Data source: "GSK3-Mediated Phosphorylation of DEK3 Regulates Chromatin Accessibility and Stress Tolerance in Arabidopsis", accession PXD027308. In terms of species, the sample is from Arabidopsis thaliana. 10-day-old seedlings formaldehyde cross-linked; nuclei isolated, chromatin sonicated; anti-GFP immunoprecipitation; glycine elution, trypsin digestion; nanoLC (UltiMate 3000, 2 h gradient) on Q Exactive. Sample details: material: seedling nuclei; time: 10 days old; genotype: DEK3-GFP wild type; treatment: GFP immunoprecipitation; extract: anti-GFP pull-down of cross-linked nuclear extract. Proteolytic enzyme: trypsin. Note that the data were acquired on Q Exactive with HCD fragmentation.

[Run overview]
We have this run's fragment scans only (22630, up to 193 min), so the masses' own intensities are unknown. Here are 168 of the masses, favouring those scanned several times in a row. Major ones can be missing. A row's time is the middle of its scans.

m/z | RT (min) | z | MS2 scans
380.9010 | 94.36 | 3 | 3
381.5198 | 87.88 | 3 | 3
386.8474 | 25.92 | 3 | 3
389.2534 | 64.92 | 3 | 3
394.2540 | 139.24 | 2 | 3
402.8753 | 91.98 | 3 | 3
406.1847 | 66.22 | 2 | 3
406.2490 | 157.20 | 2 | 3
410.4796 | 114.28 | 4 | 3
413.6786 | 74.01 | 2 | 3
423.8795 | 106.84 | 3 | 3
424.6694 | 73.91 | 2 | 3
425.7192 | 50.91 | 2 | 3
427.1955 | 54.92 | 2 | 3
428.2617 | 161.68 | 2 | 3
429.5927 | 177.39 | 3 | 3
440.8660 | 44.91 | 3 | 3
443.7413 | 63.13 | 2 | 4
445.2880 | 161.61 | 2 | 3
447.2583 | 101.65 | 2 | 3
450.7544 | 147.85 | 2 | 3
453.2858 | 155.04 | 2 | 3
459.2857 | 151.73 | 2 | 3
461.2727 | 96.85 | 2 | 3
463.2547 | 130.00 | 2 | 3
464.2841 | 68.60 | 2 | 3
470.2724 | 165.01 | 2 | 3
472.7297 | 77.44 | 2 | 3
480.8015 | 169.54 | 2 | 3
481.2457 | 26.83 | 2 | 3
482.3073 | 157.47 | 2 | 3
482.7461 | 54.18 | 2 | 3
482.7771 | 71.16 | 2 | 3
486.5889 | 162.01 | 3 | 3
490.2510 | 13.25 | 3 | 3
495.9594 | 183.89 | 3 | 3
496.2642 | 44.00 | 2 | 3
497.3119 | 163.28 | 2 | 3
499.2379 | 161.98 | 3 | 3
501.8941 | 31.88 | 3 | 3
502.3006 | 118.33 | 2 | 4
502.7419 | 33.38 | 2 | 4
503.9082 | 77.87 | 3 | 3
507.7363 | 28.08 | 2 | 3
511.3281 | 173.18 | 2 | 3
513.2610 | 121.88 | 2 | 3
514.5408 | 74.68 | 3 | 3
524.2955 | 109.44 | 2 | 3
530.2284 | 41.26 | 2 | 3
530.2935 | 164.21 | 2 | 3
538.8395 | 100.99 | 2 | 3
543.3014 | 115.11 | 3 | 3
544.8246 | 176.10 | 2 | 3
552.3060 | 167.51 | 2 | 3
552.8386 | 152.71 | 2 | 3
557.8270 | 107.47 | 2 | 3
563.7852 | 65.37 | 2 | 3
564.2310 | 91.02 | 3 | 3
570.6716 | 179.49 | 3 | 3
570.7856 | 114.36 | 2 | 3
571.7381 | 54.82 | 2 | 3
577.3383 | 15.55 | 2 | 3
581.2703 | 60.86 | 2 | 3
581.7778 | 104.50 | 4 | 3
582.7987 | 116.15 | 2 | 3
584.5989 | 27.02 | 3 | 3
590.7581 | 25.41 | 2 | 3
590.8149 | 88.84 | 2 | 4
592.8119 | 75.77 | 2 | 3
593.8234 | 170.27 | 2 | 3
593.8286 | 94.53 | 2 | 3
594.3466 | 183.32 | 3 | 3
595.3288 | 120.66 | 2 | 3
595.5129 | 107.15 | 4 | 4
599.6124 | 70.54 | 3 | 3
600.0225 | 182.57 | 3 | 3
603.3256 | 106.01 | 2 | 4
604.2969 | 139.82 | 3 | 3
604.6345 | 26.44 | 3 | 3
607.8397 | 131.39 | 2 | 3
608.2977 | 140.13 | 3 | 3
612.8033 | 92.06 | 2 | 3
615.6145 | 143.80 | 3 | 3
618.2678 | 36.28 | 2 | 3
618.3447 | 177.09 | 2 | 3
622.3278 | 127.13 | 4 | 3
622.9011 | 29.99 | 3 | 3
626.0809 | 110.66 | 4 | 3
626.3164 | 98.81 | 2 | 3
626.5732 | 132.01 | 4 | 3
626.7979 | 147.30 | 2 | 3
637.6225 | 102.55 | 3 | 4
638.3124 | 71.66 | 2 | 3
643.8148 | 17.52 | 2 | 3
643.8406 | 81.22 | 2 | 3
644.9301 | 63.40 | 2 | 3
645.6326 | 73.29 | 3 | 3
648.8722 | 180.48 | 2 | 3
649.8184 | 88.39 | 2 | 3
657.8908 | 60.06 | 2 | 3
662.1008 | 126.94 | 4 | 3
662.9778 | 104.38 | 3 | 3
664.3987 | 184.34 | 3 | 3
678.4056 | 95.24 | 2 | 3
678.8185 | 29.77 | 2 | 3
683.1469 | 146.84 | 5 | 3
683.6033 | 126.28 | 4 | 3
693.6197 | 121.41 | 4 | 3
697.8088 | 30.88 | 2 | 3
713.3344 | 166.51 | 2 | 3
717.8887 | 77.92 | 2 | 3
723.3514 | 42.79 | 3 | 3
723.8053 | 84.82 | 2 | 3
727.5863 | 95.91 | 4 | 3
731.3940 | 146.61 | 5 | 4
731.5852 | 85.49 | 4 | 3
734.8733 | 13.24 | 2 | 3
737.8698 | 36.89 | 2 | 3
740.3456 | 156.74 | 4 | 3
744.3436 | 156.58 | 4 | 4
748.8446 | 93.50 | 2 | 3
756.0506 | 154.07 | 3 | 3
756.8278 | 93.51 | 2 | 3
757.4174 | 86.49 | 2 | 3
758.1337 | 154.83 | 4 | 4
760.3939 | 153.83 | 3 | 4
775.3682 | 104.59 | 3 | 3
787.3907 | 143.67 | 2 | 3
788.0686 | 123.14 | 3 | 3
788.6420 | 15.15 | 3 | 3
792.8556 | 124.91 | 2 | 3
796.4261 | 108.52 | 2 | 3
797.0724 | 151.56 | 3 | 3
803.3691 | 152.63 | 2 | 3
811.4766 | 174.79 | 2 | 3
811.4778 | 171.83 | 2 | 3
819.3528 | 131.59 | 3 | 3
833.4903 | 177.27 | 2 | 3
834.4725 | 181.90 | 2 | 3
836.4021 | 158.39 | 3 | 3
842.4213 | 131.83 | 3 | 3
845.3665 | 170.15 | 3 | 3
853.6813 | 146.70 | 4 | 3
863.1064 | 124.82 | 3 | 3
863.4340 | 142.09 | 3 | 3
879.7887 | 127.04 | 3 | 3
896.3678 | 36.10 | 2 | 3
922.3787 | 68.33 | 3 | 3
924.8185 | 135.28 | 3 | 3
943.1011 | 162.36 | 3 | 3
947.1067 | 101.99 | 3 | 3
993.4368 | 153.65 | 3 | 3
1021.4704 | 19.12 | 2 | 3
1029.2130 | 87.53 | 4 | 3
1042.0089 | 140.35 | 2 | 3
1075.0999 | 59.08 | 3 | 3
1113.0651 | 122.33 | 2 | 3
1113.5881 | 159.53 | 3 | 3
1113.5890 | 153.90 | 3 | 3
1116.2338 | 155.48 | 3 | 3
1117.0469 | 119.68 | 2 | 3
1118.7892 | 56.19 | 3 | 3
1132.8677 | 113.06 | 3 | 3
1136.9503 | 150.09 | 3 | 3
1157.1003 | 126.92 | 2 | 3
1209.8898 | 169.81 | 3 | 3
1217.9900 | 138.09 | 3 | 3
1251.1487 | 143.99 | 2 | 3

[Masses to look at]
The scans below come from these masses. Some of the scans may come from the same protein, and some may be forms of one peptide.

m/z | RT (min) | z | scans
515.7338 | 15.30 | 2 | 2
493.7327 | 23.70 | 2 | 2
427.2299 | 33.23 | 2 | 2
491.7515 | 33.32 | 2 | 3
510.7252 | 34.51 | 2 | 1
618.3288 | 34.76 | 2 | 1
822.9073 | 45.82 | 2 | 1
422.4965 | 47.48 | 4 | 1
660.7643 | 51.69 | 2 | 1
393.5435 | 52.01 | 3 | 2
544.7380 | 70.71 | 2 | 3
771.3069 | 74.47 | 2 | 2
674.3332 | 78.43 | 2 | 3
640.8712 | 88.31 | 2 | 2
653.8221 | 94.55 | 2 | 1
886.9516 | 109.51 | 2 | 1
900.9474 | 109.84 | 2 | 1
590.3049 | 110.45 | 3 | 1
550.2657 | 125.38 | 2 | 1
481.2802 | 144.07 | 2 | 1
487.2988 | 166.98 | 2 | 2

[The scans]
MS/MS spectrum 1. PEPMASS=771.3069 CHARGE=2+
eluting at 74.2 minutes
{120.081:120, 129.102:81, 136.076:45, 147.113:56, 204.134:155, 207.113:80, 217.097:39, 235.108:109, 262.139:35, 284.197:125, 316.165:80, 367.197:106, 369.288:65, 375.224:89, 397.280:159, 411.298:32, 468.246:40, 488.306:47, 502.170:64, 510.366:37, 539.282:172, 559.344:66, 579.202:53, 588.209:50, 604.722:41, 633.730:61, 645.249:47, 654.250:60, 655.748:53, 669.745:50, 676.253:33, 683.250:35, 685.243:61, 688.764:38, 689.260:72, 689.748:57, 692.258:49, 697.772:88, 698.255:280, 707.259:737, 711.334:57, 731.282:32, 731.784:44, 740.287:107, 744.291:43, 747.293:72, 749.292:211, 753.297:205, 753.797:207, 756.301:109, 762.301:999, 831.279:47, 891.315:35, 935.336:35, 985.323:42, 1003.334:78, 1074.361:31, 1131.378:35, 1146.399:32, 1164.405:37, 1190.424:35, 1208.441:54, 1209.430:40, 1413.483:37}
Assignments: 147.113 -> y1 +K; 204.134 -> y2 +G; 367.197 -> y3 +Y; 468.246 -> y4 +T; 539.282 -> y5 +A; 711.334 -> y7 +GD; 935.336 -> y9 +GE(+37.95); 1208.441 -> y12 +SGE; 604.722 -> y12²⁺; 654.250 -> y13²⁺ +V; 697.772 -> y14²⁺ +S; 235.108 -> b2 +FS; 831.279 -> b8; 1003.334 -> b10 +GD; 1074.361 -> b11 +A; 129.102 -> y1-H2O; 1190.424 -> y12-H2O; 645.249 -> y13-H2O²⁺; 688.764 -> y14-H2O²⁺; 689.260 -> y14-NH3²⁺; 217.097 -> b2-H2O; 316.165 -> b3-H2O; 985.323 -> b10-H2O; 207.113 -> a2; 762.301 -> precursor-H2O²⁺; 120.081 -> immonium F; 136.076 -> immonium Y
Putative peptide: FSVSGEGEGDATYGK with a calcium ion in place of two protons (+37.947 Da); the site is not settled
ID confidence: 0.90
From: Green fluorescent protein (GFP, P42212, Aequorea victoria)

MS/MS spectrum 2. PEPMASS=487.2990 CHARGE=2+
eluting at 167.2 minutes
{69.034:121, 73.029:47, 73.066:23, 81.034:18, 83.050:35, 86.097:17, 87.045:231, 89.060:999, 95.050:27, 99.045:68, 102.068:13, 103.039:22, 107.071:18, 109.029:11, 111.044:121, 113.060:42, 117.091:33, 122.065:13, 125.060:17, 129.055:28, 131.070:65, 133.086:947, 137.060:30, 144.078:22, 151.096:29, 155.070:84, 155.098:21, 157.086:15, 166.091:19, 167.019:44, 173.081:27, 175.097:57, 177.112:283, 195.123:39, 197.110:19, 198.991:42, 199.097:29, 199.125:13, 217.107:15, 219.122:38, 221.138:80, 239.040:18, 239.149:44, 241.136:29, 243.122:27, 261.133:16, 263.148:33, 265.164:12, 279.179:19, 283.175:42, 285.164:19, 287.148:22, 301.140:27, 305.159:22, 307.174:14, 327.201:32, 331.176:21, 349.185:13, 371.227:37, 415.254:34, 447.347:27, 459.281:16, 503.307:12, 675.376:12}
Assignments: nothing assigned
Putative peptide: not identified

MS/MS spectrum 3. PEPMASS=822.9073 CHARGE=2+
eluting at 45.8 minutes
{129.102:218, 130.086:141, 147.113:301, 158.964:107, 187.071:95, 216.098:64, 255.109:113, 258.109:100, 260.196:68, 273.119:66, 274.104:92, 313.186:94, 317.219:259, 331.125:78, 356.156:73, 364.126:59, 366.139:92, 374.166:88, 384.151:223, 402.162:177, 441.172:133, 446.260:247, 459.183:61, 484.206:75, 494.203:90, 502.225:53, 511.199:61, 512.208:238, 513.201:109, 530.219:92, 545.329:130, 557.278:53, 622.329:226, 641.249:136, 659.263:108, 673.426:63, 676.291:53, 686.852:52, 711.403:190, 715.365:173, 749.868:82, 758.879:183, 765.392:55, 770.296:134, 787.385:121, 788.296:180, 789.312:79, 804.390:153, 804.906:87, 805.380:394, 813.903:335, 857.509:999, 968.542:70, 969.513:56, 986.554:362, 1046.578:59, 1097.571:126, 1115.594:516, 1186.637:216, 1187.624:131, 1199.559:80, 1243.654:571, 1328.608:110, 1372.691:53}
Assignments: 147.113 -> y1 +K; 260.196 -> y2 +L; 317.219 -> y3 +G; 446.260 -> y4 +E; 545.329 -> y5 +V; 673.426 -> y6 +K; 857.509 -> y8 +PS; 986.554 -> y9 +E; 1115.594 -> y10 +E; 1186.637 -> y11 +A; 1243.654 -> y12 +G; 622.329 -> y12²⁺; 1372.691 -> y13 +E; 686.852 -> y13²⁺; 715.365 -> y14²⁺ +G; 758.879 -> y15²⁺ +S; 787.385 -> y16²⁺ +G; 216.098 -> b3 +AGS; 273.119 -> b4 +G; 402.162 -> b5 +E; 459.183 -> b6 +G; 530.219 -> b7 +A; 659.263 -> b8 +E; 1199.559 -> b13; 1328.608 -> b14 +E; 129.102 -> y1-H2O; 130.086 -> y1-NH3; 968.542 -> y9-H2O; 255.109 -> b4-H2O; 384.151 -> b5-H2O; 441.172 -> b6-H2O; 512.208 -> b7-H2O; 641.249 -> b8-H2O; 770.296 -> b9-H2O; 374.166 -> a5; 502.225 -> a7; 813.903 -> precursor-H2O²⁺; 187.071 -> internal GE; 258.109 -> internal EGA; 274.104 -> internal SGE; 313.186 -> internal PSK; 331.125 -> internal GSGE
Putative peptide: AGSGEGAEEPSKVEGLK
ID confidence: 0.99
From: Methyl-CpG-binding domain-containing protein 10 (MBD10, Q9XI36)

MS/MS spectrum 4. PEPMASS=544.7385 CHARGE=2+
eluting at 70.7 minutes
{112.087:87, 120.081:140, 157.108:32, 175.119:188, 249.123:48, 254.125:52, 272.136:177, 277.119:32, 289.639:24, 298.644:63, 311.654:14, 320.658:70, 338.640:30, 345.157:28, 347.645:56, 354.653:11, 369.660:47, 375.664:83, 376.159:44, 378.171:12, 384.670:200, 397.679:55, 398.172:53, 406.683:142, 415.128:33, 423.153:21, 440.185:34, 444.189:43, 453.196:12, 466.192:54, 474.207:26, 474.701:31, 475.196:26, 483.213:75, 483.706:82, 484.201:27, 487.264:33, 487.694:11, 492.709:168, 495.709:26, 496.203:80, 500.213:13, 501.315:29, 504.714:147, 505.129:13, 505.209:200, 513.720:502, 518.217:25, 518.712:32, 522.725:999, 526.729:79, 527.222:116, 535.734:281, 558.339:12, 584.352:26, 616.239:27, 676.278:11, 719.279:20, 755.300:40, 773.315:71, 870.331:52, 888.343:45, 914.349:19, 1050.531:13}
Assignments: 175.119 -> y1 +R; 501.315 -> y4 +LVN; 378.171 -> y6²⁺ +D(+37.95)T; 406.683 -> y7²⁺ +G; 277.119 -> b2 +FE; 157.108 -> y1-H2O; 272.136 -> y2-NH3; 584.352 -> y5-H2O; 369.660 -> y6-NH3²⁺; 397.679 -> y7-H2O²⁺; 398.172 -> y7-NH3²⁺; 249.123 -> a2; 535.734 -> precursor-H2O²⁺; 112.087 -> immonium R-NH3; 120.081 -> immonium F
Putative peptide: FEGDTLVNR + a calcium ion in place of two protons (+37.947 Da) (site open)
ID confidence: 0.90
From: Green fluorescent protein (GFP, P42212, Aequorea victoria)

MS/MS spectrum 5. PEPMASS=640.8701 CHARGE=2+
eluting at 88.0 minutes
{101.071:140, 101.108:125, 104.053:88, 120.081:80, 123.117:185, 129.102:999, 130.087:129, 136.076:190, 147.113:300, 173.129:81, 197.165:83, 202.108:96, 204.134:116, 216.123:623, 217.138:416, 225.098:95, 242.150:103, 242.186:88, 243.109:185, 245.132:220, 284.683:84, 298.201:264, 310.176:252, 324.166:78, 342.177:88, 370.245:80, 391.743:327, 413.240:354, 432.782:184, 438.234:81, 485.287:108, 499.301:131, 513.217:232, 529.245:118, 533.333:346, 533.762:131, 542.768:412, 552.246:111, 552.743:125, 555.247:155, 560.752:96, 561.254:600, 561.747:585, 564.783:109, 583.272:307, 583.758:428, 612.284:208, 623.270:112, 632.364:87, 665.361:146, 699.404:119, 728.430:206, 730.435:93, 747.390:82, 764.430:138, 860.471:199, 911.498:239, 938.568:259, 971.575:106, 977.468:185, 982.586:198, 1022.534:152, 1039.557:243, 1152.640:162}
Assignments: 147.113 -> y1 +K; 310.176 -> y2 +Y; 438.234 -> y3 +Q; 665.361 -> y5 +NL; 764.430 -> y6 +V; 911.498 -> y7 +F; 1039.557 -> y8 +Q; 1152.640 -> y9 +L; 242.186 -> b2 +KL; 370.245 -> b3 +Q; 971.575 -> b8; 129.102 -> y1-H2O; 130.087 -> y1-NH3; 1022.534 -> y8-NH3; 499.301 -> b4-H2O; 101.108 -> a1; 632.364 -> precursor-NH3²⁺; 101.071 -> immonium Q; 120.081 -> immonium F; 136.076 -> immonium Y
Putative peptide: KLQFVNLQYK
ID confidence: 0.99
From: Large ribosomal subunit protein bL28c (RPL28, O22795)

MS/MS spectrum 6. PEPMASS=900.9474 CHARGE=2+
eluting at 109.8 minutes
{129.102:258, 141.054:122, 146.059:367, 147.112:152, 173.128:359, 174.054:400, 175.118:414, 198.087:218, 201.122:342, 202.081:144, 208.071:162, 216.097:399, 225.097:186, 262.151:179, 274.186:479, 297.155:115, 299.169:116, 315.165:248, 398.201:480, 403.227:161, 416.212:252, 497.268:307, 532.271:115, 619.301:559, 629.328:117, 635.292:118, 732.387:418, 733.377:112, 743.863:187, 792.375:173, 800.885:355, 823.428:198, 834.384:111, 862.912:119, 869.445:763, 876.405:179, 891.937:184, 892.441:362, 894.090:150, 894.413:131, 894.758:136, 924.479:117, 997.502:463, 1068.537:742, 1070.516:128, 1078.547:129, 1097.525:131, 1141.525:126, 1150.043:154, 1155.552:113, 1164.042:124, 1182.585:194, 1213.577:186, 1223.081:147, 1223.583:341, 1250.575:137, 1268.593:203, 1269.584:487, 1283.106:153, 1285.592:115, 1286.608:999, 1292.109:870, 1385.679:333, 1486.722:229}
Assignments: 175.118 -> y1 +R; 274.186 -> y2 +V; 403.227 -> y3 +E; 532.271 -> y4 +E; 619.301 -> y5 +S; 732.387 -> y6 +L; 869.445 -> y7 +H; 997.502 -> y8 +Q; 1068.537 -> y9 +A; 1286.608 -> y10 +W(+31.99); 1385.679 -> y11 +V; 1486.722 -> y12 +T; 743.863 -> y12²⁺; 800.885 -> y13²⁺ +N; 201.122 -> b2 +SL; 315.165 -> b3 +N; 416.212 -> b4 +T; 1182.585 -> b10; 1268.593 -> y10-H2O; 1269.584 -> y10-NH3; 635.292 -> y10-NH3²⁺; 792.375 -> y13-NH3²⁺; 297.155 -> b3-H2O; 398.201 -> b4-H2O; 497.268 -> b5-H2O; 173.128 -> a2; 891.937 -> precursor-H2O²⁺; 198.087 -> internal NT-H2O; 216.097 -> internal NT; 892.441 -> precursor-H2O²⁺ isotope
Putative peptide: SLNTVW(+31.99)AQHLSEEVR
ID confidence: 0.90
From: Large ribosomal subunit protein uL3z (ARP1, P17094)

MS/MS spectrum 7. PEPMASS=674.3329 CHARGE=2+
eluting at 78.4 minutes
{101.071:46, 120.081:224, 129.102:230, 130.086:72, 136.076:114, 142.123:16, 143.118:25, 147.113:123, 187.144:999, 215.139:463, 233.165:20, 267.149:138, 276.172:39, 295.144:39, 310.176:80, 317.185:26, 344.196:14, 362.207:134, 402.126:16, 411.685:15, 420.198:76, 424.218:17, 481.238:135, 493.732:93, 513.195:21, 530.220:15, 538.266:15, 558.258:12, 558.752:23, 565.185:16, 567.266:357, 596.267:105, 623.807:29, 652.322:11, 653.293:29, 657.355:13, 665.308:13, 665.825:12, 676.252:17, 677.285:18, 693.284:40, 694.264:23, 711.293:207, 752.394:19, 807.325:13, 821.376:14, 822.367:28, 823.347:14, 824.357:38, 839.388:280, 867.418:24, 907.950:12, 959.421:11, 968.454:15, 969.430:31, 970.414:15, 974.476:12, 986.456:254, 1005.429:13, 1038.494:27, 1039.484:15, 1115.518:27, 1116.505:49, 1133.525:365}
Assignments: 147.113 -> y1 +K; 310.176 -> y2 +Y; 424.218 -> y3 +N; 481.238 -> y4 +G; 596.267 -> y5 +D; 711.293 -> y6 +D; 839.388 -> y7 +K; 420.198 -> y7²⁺; 986.456 -> y8 +F; 493.732 -> y8²⁺; 1133.525 -> y9 +F; 567.266 -> y9²⁺; 623.807 -> y10²⁺ +I; 215.139 -> b2 +TI; 362.207 -> b3 +F; 752.394 -> b6 +FKD; 867.418 -> b7 +D; 1038.494 -> b9 +GN; 129.102 -> y1-H2O; 130.086 -> y1-NH3; 693.284 -> y6-H2O; 694.264 -> y6-NH3; 821.376 -> y7-H2O; 822.367 -> y7-NH3; 411.685 -> y7-NH3²⁺; 968.454 -> y8-H2O; 969.430 -> y8-NH3; 1115.518 -> y9-H2O; 1116.505 -> y9-NH3; 558.258 -> y9-H2O²⁺; 558.752 -> y9-NH3²⁺; 344.196 -> b3-H2O; 187.144 -> a2; 665.825 -> precursor-NH3²⁺; 267.149 -> internal FF-CO; 276.172 -> internal FK; 295.144 -> internal FF; 402.126 -> internal DDGN; 538.266 -> internal FFKD; 120.081 -> immonium F; 136.076 -> immonium Y
Putative peptide: TIFFKDDGNYK
ID confidence: 0.99
From: Green fluorescent protein (GFP, P42212, Aequorea victoria)

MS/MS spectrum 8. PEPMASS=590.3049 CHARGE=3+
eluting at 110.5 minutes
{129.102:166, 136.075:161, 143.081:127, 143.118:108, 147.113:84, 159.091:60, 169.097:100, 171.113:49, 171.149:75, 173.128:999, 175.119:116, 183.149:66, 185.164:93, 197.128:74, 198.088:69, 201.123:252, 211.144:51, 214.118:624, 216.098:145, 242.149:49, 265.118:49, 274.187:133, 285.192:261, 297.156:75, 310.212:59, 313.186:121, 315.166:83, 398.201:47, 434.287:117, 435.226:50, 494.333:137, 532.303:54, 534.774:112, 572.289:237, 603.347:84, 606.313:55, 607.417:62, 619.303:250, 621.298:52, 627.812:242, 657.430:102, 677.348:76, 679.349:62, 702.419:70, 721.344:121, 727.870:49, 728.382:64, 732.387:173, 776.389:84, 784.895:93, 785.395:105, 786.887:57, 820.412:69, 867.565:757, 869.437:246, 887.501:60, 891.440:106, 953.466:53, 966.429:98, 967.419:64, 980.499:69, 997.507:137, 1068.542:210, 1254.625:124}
Compared with scan 6, this peptide measures about 31.99 Da lighter. The peaks in common include that scan's b2, b3, y1, y2, y5, y6, y8 and y9. Moved by the same mass, divided by the ion's charge: that scan's y10 to 1254.625, y12²⁺ to 727.870, y13²⁺ to 784.895.
Assignments: 175.119 -> y1 +R; 274.187 -> y2 +V; 619.303 -> y5 +SEE; 732.387 -> y6 +L; 435.226 -> y7²⁺ +H; 997.507 -> y8 +Q; 1068.542 -> y9 +A; 534.774 -> y9²⁺; 1254.625 -> y10 +W; 627.812 -> y10²⁺; 677.348 -> y11²⁺ +V; 727.870 -> y12²⁺ +T; 784.895 -> y13²⁺ +N; 201.123 -> b2 +SL; 315.166 -> b3 +N; 297.156 -> b3-H2O; 398.201 -> b4-H2O; 173.128 -> a2; 198.088 -> internal NT-H2O; 216.098 -> internal NT; 159.091 -> immonium W; 785.395 -> y13²⁺ isotope
Putative peptide: SLNTVWAQHLSEEVR
ID confidence: 0.99
From: Large ribosomal subunit protein uL3z (ARP1, P17094)

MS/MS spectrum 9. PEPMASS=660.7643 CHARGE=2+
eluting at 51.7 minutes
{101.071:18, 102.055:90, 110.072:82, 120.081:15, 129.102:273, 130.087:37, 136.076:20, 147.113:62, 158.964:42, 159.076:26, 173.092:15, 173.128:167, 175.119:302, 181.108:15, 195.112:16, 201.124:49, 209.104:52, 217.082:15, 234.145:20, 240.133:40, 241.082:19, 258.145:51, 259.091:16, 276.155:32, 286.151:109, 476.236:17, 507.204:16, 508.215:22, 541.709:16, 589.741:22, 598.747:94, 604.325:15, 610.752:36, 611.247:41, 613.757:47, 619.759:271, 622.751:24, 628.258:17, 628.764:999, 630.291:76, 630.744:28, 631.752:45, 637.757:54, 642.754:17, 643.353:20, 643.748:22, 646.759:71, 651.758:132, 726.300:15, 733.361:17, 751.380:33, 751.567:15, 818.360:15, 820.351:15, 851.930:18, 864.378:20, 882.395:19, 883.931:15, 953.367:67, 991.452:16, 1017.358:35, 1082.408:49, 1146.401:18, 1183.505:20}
Assignments: 175.119 -> y1 +R; 751.380 -> y6; 508.215 -> y8²⁺ +PE(+37.95); 159.076 -> b2 +SA; 1017.358 -> b9; 1146.401 -> b10 +E; 286.151 -> y2-H2O; 733.361 -> y6-H2O; 953.367 -> b9-CH4SO; 1082.408 -> b10-CH4SO; 628.764 -> precursor-CH4SO²⁺; 651.758 -> precursor-H2O²⁺; 101.071 -> immonium Q; 102.055 -> immonium E; 136.076 -> immonium Y
Putative peptide: SAM(+15.99)PEGYVQER and a calcium ion in place of two protons (+37.947 Da), position not fixed by the fragments
ID confidence: 0.90
From: Green fluorescent protein (GFP, P42212, Aequorea victoria)

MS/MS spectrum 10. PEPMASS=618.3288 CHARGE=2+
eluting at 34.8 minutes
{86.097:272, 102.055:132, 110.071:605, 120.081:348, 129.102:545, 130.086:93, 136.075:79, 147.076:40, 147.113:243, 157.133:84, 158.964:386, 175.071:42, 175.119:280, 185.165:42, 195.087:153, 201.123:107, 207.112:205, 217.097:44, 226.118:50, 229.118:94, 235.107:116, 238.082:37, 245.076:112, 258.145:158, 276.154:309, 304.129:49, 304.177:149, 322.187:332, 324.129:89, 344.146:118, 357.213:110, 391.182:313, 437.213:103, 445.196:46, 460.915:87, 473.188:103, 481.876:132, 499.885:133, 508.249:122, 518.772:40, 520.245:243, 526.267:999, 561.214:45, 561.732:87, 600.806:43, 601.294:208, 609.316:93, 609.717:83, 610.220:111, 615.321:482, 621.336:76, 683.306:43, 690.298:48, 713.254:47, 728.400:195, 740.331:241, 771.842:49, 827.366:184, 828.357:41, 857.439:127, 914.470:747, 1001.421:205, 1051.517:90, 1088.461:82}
Assignments: 175.119 -> y1 +R; 615.321 -> y5; 728.400 -> y6 +I; 857.439 -> y7 +E; 914.470 -> y8 +G; 1051.517 -> y9 +H; 526.267 -> y9²⁺; 322.187 -> b3 +ALH; 508.249 -> b5 +GE; 621.336 -> b6 +I; 304.177 -> b3-H2O; 157.133 -> a2; 609.316 -> precursor-H2O²⁺; 195.087 -> internal HG; 226.118 -> internal PQ; 324.129 -> internal HGE; 437.213 -> internal LHGE; 86.097 -> immonium L/I; 102.055 -> immonium E; 110.071 -> immonium H
Putative peptide: ALHGEIPQSQR
ID confidence: 0.99
From: DEAD-box ATP-dependent RNA helicase 7 (RH7, Q39189)

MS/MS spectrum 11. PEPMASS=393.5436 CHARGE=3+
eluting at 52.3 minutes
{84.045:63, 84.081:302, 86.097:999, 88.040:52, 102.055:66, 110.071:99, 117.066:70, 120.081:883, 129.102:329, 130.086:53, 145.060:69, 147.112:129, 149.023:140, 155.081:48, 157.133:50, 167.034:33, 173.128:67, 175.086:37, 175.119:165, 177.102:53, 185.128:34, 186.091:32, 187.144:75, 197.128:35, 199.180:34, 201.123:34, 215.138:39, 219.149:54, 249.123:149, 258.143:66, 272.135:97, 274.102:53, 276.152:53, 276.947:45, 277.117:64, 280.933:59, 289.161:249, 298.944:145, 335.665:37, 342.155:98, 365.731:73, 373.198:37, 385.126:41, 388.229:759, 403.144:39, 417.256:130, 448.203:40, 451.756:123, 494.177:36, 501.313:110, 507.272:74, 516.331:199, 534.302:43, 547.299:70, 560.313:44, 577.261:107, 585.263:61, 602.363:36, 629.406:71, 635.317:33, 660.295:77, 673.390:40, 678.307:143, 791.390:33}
Assignments: 175.119 -> y1 +R; 289.161 -> y2 +N; 388.229 -> y3 +V; 501.313 -> y4 +L; 602.363 -> y5 +T; 577.261 -> b5; 678.307 -> b6 +T; 791.390 -> b7 +L; 272.135 -> y2-NH3; 660.295 -> b6-H2O; 187.144 -> internal TL-CO; 197.128 -> internal TL-H2O; 215.138 -> internal TL; 249.123 -> internal FE-CO; 274.102 -> internal GDT; 277.117 -> internal FE; 403.144 -> internal EGDT; 84.045 -> immonium E-H2O; 84.081 -> immonium K-NH3; 86.097 -> immonium L/I; 88.040 -> immonium D; 102.055 -> immonium E; 120.081 -> immonium F
Putative peptide: KFEGDTLVNR
ID confidence: 0.99
From: Green fluorescent protein (GFP, P42212, Aequorea victoria)

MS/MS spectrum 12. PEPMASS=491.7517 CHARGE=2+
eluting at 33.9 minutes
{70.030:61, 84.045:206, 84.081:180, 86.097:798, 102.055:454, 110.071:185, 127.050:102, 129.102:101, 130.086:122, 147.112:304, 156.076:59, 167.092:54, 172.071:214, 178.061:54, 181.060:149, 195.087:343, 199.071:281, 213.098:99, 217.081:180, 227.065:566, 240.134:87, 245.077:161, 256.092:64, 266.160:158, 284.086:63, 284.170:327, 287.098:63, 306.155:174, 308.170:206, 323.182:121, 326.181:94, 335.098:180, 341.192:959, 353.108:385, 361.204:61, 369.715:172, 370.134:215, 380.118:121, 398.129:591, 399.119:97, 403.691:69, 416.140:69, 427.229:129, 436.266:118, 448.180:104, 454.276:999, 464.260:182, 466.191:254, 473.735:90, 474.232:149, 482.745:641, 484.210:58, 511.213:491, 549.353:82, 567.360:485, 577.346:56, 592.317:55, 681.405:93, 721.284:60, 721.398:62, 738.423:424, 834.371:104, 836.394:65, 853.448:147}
Assignments: 147.112 -> y1 +K; 284.170 -> y2 +H; 341.192 -> y3 +G; 454.276 -> y4 +L; 567.360 -> y5 +I; 681.405 -> y6 +N; 738.423 -> y7 +G; 369.715 -> y7²⁺; 853.448 -> y8 +D; 427.229 -> y8²⁺; 245.077 -> b2 +ED; 416.140 -> b4 +GN; 836.394 -> b8; 129.102 -> y1-H2O; 130.086 -> y1-NH3; 266.160 -> y2-H2O; 323.182 -> y3-H2O; 436.266 -> y4-H2O; 721.398 -> y7-NH3; 361.204 -> y7-NH3²⁺; 227.065 -> b2-H2O; 284.086 -> b3-H2O; 398.129 -> b4-H2O; 511.213 -> b5-H2O; 102.055 -> a1; 217.081 -> a2; 482.745 -> precursor-H2O²⁺; 167.092 -> internal GH-CO; 172.071 -> internal GN; 195.087 -> internal GH; 287.098 -> internal DGN; 308.170 -> internal LGH; 84.045 -> immonium E-H2O; 84.081 -> immonium K-NH3; 86.097 -> immonium L/I; 110.071 -> immonium H
Putative peptide: EDGNILGHK
ID confidence: 0.99
From: Green fluorescent protein (GFP, P42212, Aequorea victoria)

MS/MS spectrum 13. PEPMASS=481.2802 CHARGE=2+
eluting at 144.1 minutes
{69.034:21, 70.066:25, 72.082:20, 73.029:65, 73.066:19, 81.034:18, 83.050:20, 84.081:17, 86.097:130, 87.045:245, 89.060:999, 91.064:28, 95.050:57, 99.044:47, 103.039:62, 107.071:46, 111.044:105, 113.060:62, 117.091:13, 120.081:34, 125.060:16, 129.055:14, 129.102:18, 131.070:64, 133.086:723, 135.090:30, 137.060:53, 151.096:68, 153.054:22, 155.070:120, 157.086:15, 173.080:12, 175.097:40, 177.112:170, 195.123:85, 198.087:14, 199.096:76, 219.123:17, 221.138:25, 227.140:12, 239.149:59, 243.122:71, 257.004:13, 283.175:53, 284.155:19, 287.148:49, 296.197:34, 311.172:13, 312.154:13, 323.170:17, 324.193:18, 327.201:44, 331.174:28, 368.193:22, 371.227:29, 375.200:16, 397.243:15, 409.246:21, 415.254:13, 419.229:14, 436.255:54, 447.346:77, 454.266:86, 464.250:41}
Assignments: nothing assigned
Putative peptide: unidentified

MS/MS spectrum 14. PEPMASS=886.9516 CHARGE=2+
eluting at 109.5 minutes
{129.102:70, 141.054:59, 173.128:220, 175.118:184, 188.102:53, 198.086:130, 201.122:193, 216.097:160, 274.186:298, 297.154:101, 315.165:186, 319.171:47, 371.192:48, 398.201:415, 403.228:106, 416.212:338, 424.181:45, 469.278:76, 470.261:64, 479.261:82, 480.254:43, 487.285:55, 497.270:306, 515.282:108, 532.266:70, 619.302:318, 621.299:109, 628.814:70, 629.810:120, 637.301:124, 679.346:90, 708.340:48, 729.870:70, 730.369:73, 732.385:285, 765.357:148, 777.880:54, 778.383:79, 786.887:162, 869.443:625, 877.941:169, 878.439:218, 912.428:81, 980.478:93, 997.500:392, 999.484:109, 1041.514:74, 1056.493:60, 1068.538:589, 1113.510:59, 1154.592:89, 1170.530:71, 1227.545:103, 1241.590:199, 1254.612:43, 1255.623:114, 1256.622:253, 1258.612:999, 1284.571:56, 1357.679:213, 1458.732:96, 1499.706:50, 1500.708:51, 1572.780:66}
Relative to scan 8, this peptide measures about 4.00 Da heavier. The peaks in common include scan 8's b2, b3, y1, y2, y5, y6, y8 and y9. Shifted by that mass, divided by the ion's charge: that scan's y10 to 1258.612, y10²⁺ to 629.810, y11²⁺ to 679.346, y12²⁺ to 729.870, y13²⁺ to 786.887.
Assignments: 175.118 -> y1 +R; 274.186 -> y2 +V; 403.228 -> y3 +E; 532.266 -> y4 +E; 619.302 -> y5 +S; 732.385 -> y6 +L; 869.443 -> y7 +H; 997.500 -> y8 +Q; 1068.538 -> y9 +A; 1258.612 -> y10 +W(+3.99); 629.810 -> y10²⁺; 1357.679 -> y11 +V; 679.346 -> y11²⁺; 1458.732 -> y12 +T; 729.870 -> y12²⁺; 1572.780 -> y13 +N; 786.887 -> y13²⁺; 201.122 -> b2 +SL; 315.165 -> b3 +N; 416.212 -> b4 +T; 515.282 -> b5 +V; 1041.514 -> b9; 1154.592 -> b10 +L; 1499.706 -> b13 +SEE; 980.478 -> y8-NH3; 1241.590 -> y10-NH3; 621.299 -> y10-NH3²⁺; 777.880 -> y13-H2O²⁺; 297.154 -> b3-H2O; 398.201 -> b4-H2O; 497.270 -> b5-H2O; 173.128 -> a2; 487.285 -> a5; 877.941 -> precursor-H2O²⁺; 878.439 -> precursor-NH3²⁺; 188.102 -> internal NT-CO; 198.086 -> internal NT-H2O; 216.097 -> internal NT; 730.369 -> y12²⁺ isotope; 778.383 -> y13-H2O²⁺ isotope; 1500.708 -> b13 isotope
Putative peptide: SLNTVW(+3.99)AQHLSEEVR
ID confidence: 0.90
From: Large ribosomal subunit protein uL3z (ARP1, P17094)

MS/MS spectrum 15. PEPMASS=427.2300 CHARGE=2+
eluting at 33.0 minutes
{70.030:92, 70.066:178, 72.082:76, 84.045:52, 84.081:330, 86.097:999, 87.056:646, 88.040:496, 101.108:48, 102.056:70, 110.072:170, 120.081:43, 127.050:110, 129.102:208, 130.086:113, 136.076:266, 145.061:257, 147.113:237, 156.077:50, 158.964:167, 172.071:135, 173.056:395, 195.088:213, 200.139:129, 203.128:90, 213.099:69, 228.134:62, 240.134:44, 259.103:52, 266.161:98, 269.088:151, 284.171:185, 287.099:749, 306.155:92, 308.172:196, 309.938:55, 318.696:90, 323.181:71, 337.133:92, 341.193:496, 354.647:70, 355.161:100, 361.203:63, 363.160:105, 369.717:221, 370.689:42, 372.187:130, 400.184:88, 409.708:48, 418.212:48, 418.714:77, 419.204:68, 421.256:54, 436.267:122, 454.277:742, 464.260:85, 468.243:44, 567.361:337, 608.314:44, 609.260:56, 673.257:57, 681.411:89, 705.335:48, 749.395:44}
Relative to scan 12, the neutral mass is about 129.04 Da lighter. Recurring here: scan 12's y1, y2, y3, y4, y5, y6 and y7²⁺. Shifted by that mass: that scan's b4 to 287.099 (b3 here).
Assignments: 147.113 -> y1 +K; 284.171 -> y2 +H; 341.193 -> y3 +G; 454.277 -> y4 +L; 567.361 -> y5 +I; 681.411 -> y6 +N; 369.717 -> y7²⁺ +G; 173.056 -> b2 +DG; 287.099 -> b3 +N; 400.184 -> b4 +I; 129.102 -> y1-H2O; 130.086 -> y1-NH3; 266.161 -> y2-H2O; 323.181 -> y3-H2O; 436.267 -> y4-H2O; 361.203 -> y7-NH3²⁺; 269.088 -> b3-H2O; 88.040 -> a1; 145.061 -> a2; 259.103 -> a3; 372.187 -> a4; 418.714 -> precursor-NH3²⁺; 172.071 -> internal GN; 195.088 -> internal GH; 200.139 -> internal NI-CO; 228.134 -> internal NI; 308.172 -> internal LGH; 421.256 -> internal ILGH; 84.081 -> immonium K-NH3; 86.097 -> immonium L/I; 87.056 -> immonium N; 101.108 -> immonium K; 110.072 -> immonium H
Putative peptide: DGNILGHK
ID confidence: 0.99
From: Green fluorescent protein (GFP, P42212, Aequorea victoria)

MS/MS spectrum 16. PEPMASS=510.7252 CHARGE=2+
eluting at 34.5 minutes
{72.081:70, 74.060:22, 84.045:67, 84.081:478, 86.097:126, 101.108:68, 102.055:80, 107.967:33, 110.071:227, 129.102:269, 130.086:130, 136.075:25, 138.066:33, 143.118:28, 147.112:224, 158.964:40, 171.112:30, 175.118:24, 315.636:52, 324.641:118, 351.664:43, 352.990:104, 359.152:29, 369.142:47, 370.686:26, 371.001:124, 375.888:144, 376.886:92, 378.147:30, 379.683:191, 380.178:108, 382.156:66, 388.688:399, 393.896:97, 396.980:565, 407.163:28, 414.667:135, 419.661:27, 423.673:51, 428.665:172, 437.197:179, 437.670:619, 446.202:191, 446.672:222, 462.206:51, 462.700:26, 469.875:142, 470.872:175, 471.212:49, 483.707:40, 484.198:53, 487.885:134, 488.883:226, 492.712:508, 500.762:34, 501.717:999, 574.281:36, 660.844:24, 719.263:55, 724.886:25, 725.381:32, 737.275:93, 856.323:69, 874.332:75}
Assignments: nothing assigned
Putative peptide: no reliable match

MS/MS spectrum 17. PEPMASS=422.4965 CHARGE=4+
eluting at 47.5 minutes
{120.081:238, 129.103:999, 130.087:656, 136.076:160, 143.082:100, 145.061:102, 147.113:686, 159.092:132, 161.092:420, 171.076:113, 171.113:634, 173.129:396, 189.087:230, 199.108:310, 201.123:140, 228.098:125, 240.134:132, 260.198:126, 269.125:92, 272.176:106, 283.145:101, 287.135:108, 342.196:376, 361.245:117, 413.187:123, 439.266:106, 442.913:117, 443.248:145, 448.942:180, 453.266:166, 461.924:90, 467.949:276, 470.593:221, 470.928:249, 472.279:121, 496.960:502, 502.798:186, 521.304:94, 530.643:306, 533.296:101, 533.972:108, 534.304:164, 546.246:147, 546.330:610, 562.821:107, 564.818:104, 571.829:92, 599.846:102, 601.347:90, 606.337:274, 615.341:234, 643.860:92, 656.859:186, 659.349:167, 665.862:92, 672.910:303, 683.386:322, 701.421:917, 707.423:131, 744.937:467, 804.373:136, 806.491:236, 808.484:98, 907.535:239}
Assignments: 147.113 -> y1 +K; 260.198 -> y2 +L; 361.245 -> y3 +T; 546.330 -> y5 +GQ; 683.386 -> y6 +H; 342.196 -> y6²⁺; 672.910 -> y12²⁺; 448.942 -> y12³⁺; 701.421 -> y13²⁺ +G; 467.949 -> y13³⁺; 744.937 -> y14²⁺ +S; 496.960 -> y14³⁺; 530.643 -> y15³⁺ +T; 199.108 -> b2 +PT; 453.266 -> b9²⁺; 502.798 -> b10²⁺ +V; 442.913 -> b13³⁺ +HGQ; 129.103 -> y1-H2O; 130.087 -> y1-NH3; 472.279 -> y4-NH3; 171.113 -> a2; 145.061 -> internal SG; 161.092 -> internal TS-CO; 171.076 -> internal TS-H2O; 189.087 -> internal TS; 269.125 -> internal GQT-H2O; 287.135 -> internal GQT; 443.248 -> b13³⁺ isotope
Putative peptide: PTSGPLRPVVHGQTLK
ID confidence: 0.99
From: Large ribosomal subunit protein eL13z (RPL13B, P41127) (or a close relative)

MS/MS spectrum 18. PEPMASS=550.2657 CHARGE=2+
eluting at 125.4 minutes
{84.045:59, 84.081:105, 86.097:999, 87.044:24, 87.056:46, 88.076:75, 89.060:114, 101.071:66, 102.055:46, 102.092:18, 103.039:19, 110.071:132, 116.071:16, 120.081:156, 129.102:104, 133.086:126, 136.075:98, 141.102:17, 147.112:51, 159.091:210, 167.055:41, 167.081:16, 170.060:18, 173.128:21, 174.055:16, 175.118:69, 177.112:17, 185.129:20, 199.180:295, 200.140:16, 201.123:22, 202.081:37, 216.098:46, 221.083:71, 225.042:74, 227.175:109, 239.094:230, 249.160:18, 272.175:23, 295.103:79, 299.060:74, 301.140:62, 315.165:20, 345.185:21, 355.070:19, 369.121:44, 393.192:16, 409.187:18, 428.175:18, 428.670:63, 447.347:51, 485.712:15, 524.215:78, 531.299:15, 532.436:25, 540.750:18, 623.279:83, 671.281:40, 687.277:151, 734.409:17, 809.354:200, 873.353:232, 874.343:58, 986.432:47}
Assignments: 175.118 -> y1 +R; 409.187 -> y3 +M(+15.99)S; 524.215 -> y4 +D; 687.277 -> y5 +Y; 873.353 -> y6 +W; 986.432 -> y7 +L; 227.175 -> b2 +IL; 345.185 -> y3-CH4SO; 623.279 -> y5-CH4SO; 809.354 -> y6-CH4SO; 428.175 -> y6-H2O²⁺; 428.670 -> y6-NH3²⁺; 199.180 -> a2; 86.097 -> immonium L/I; 136.075 -> immonium Y; 159.091 -> immonium W
Putative peptide: ILWYDM(+15.99)SR
ID confidence: 0.99
From: Protein RISC-INTERACTING CLEARING 3'-5' EXORIBONUCLEASE 1 (RICE1, Q9SF21)

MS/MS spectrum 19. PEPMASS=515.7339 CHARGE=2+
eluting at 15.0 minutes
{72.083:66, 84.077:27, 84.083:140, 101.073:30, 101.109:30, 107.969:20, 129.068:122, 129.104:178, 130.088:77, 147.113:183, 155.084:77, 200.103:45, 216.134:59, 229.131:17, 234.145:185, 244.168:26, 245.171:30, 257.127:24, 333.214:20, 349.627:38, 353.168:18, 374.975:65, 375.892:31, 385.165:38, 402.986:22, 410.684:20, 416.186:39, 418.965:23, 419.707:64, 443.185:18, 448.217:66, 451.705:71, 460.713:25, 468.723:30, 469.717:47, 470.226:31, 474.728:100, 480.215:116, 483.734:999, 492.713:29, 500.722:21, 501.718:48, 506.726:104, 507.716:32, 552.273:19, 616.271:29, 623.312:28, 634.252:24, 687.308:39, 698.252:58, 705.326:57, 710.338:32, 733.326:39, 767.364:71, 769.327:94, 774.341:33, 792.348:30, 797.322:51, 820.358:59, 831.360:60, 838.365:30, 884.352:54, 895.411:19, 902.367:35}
Assignments: nothing assigned
Putative peptide: not identified

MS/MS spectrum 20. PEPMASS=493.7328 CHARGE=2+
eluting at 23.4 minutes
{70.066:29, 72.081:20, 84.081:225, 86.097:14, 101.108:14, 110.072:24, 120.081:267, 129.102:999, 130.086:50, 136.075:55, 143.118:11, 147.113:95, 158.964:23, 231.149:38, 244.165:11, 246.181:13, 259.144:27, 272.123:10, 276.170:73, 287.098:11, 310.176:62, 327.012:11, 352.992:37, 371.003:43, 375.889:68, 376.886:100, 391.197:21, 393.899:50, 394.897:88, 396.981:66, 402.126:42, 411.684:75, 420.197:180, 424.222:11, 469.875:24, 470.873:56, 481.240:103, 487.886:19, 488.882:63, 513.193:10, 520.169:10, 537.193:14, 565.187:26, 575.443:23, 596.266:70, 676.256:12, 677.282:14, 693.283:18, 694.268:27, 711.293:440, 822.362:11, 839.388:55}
Compared with scan 7, this peptide measures about 361.20 Da lighter. The peaks in common include that scan's y1, y2, y3, y4, y5, y6, y7 and y7²⁺. Moved by the same mass: that scan's b6 to 391.197 (b3 here), b9 to 677.282 (b6 here).
Assignments: 147.113 -> y1 +K; 310.176 -> y2 +Y; 424.222 -> y3 +N; 481.240 -> y4 +G; 596.266 -> y5 +D; 711.293 -> y6 +D; 839.388 -> y7 +K; 420.197 -> y7²⁺; 276.170 -> b2 +FK; 391.197 -> b3 +D; 677.282 -> b6 +DGN; 129.102 -> y1-H2O; 130.086 -> y1-NH3; 693.283 -> y6-H2O; 694.268 -> y6-NH3; 822.362 -> y7-NH3; 411.684 -> y7-NH3²⁺; 259.144 -> b2-NH3; 287.098 -> internal DGN; 402.126 -> internal DDGN; 84.081 -> immonium K-NH3; 101.108 -> immonium K; 120.081 -> immonium F; 136.075 -> immonium Y
Putative peptide: FKDDGNYK
ID confidence: 0.99
From: Green fluorescent protein (GFP, P42212, Aequorea victoria)

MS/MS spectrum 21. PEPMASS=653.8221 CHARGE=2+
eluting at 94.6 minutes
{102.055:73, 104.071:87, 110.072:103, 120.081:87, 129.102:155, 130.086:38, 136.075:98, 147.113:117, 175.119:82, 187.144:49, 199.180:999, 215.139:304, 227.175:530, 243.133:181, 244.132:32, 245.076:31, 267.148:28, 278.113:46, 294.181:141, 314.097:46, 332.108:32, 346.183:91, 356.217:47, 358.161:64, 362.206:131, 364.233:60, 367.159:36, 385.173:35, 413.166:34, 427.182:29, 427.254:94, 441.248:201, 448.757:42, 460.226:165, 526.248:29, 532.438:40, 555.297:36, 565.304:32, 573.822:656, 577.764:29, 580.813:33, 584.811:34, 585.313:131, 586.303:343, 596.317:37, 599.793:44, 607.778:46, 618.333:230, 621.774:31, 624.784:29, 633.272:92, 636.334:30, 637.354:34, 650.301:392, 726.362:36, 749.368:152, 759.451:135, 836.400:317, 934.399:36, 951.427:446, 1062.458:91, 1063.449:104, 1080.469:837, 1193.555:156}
Assignments: 175.119 -> y1 +R; 346.183 -> y3 +GN; 460.226 -> y4 +N; 650.301 -> y5 +W(+3.99); 749.368 -> y6 +V; 836.400 -> y7 +S; 951.427 -> y8 +D; 1080.469 -> y9 +E; 1193.555 -> y10 +L; 227.175 -> b2 +IL; 356.217 -> b3 +E; 633.272 -> y5-NH3; 934.399 -> y8-NH3; 1062.458 -> y9-H2O; 1063.449 -> y9-NH3; 199.180 -> a2; 215.139 -> internal LE-CO; 243.133 -> internal LE; 245.076 -> internal ED; 314.097 -> internal EDS-H2O; 332.108 -> internal EDS; 358.161 -> internal LED; 102.055 -> immonium E
Putative peptide: ILEDSVW(+3.99)NGNR
ID confidence: 0.90
From: Protein RISC-INTERACTING CLEARING 3'-5' EXORIBONUCLEASE 1 (RICE1, Q9SF21)

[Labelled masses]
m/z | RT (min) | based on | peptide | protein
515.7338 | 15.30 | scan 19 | unlabelled | -
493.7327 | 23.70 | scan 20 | FKDDGNYK | GFP
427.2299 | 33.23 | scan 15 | DGNILGHK | GFP
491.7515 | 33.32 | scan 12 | EDGNILGHK | GFP
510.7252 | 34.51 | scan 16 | unlabelled | -
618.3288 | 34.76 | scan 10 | ALHGEIPQSQR | RH7
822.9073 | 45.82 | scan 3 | AGSGEGAEEPSKVEGLK | MBD10
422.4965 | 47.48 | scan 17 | PTSGPLRPVVHGQTLK | RPL13B (or a close relative)
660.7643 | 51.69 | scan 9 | SAM(+15.99)PEGYVQER + a calcium ion in place of two protons (+37.947 Da) (site open) | GFP
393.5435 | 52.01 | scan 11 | KFEGDTLVNR | GFP
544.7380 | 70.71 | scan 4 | FEGDTLVNR plus a calcium ion in place of two protons (+37.947 Da), site not determined | GFP
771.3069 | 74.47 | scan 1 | FSVSGEGEGDATYGK + a calcium ion in place of two protons (+37.947 Da) (site open) | GFP
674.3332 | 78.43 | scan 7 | TIFFKDDGNYK | GFP
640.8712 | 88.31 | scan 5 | KLQFVNLQYK | RPL28
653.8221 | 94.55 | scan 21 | ILEDSVW(+3.99)NGNR | RICE1
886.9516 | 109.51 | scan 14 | SLNTVW(+3.99)AQHLSEEVR | ARP1
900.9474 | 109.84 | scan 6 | SLNTVW(+31.99)AQHLSEEVR | ARP1
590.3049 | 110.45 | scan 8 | SLNTVWAQHLSEEVR | ARP1
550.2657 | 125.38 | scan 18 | ILWYDM(+15.99)SR | RICE1
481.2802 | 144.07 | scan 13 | unlabelled | -
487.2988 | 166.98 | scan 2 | unlabelled | -

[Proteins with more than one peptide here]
- Scans 1, 4, 7, 9, 11, 12, 15 and 20: 8 peptides of Green fluorescent protein (GFP, P42212, Aequorea victoria). These scans cover residues 27-41, 86-107, 113-122 and 132-140 of its 238 residues.
- Scans 18 and 21: 2 peptides of Protein RISC-INTERACTING CLEARING 3'-5' EXORIBONUCLEASE 1 (RICE1, Q9SF21). These scans cover residues 37-47 and 157-164 of its 200 residues.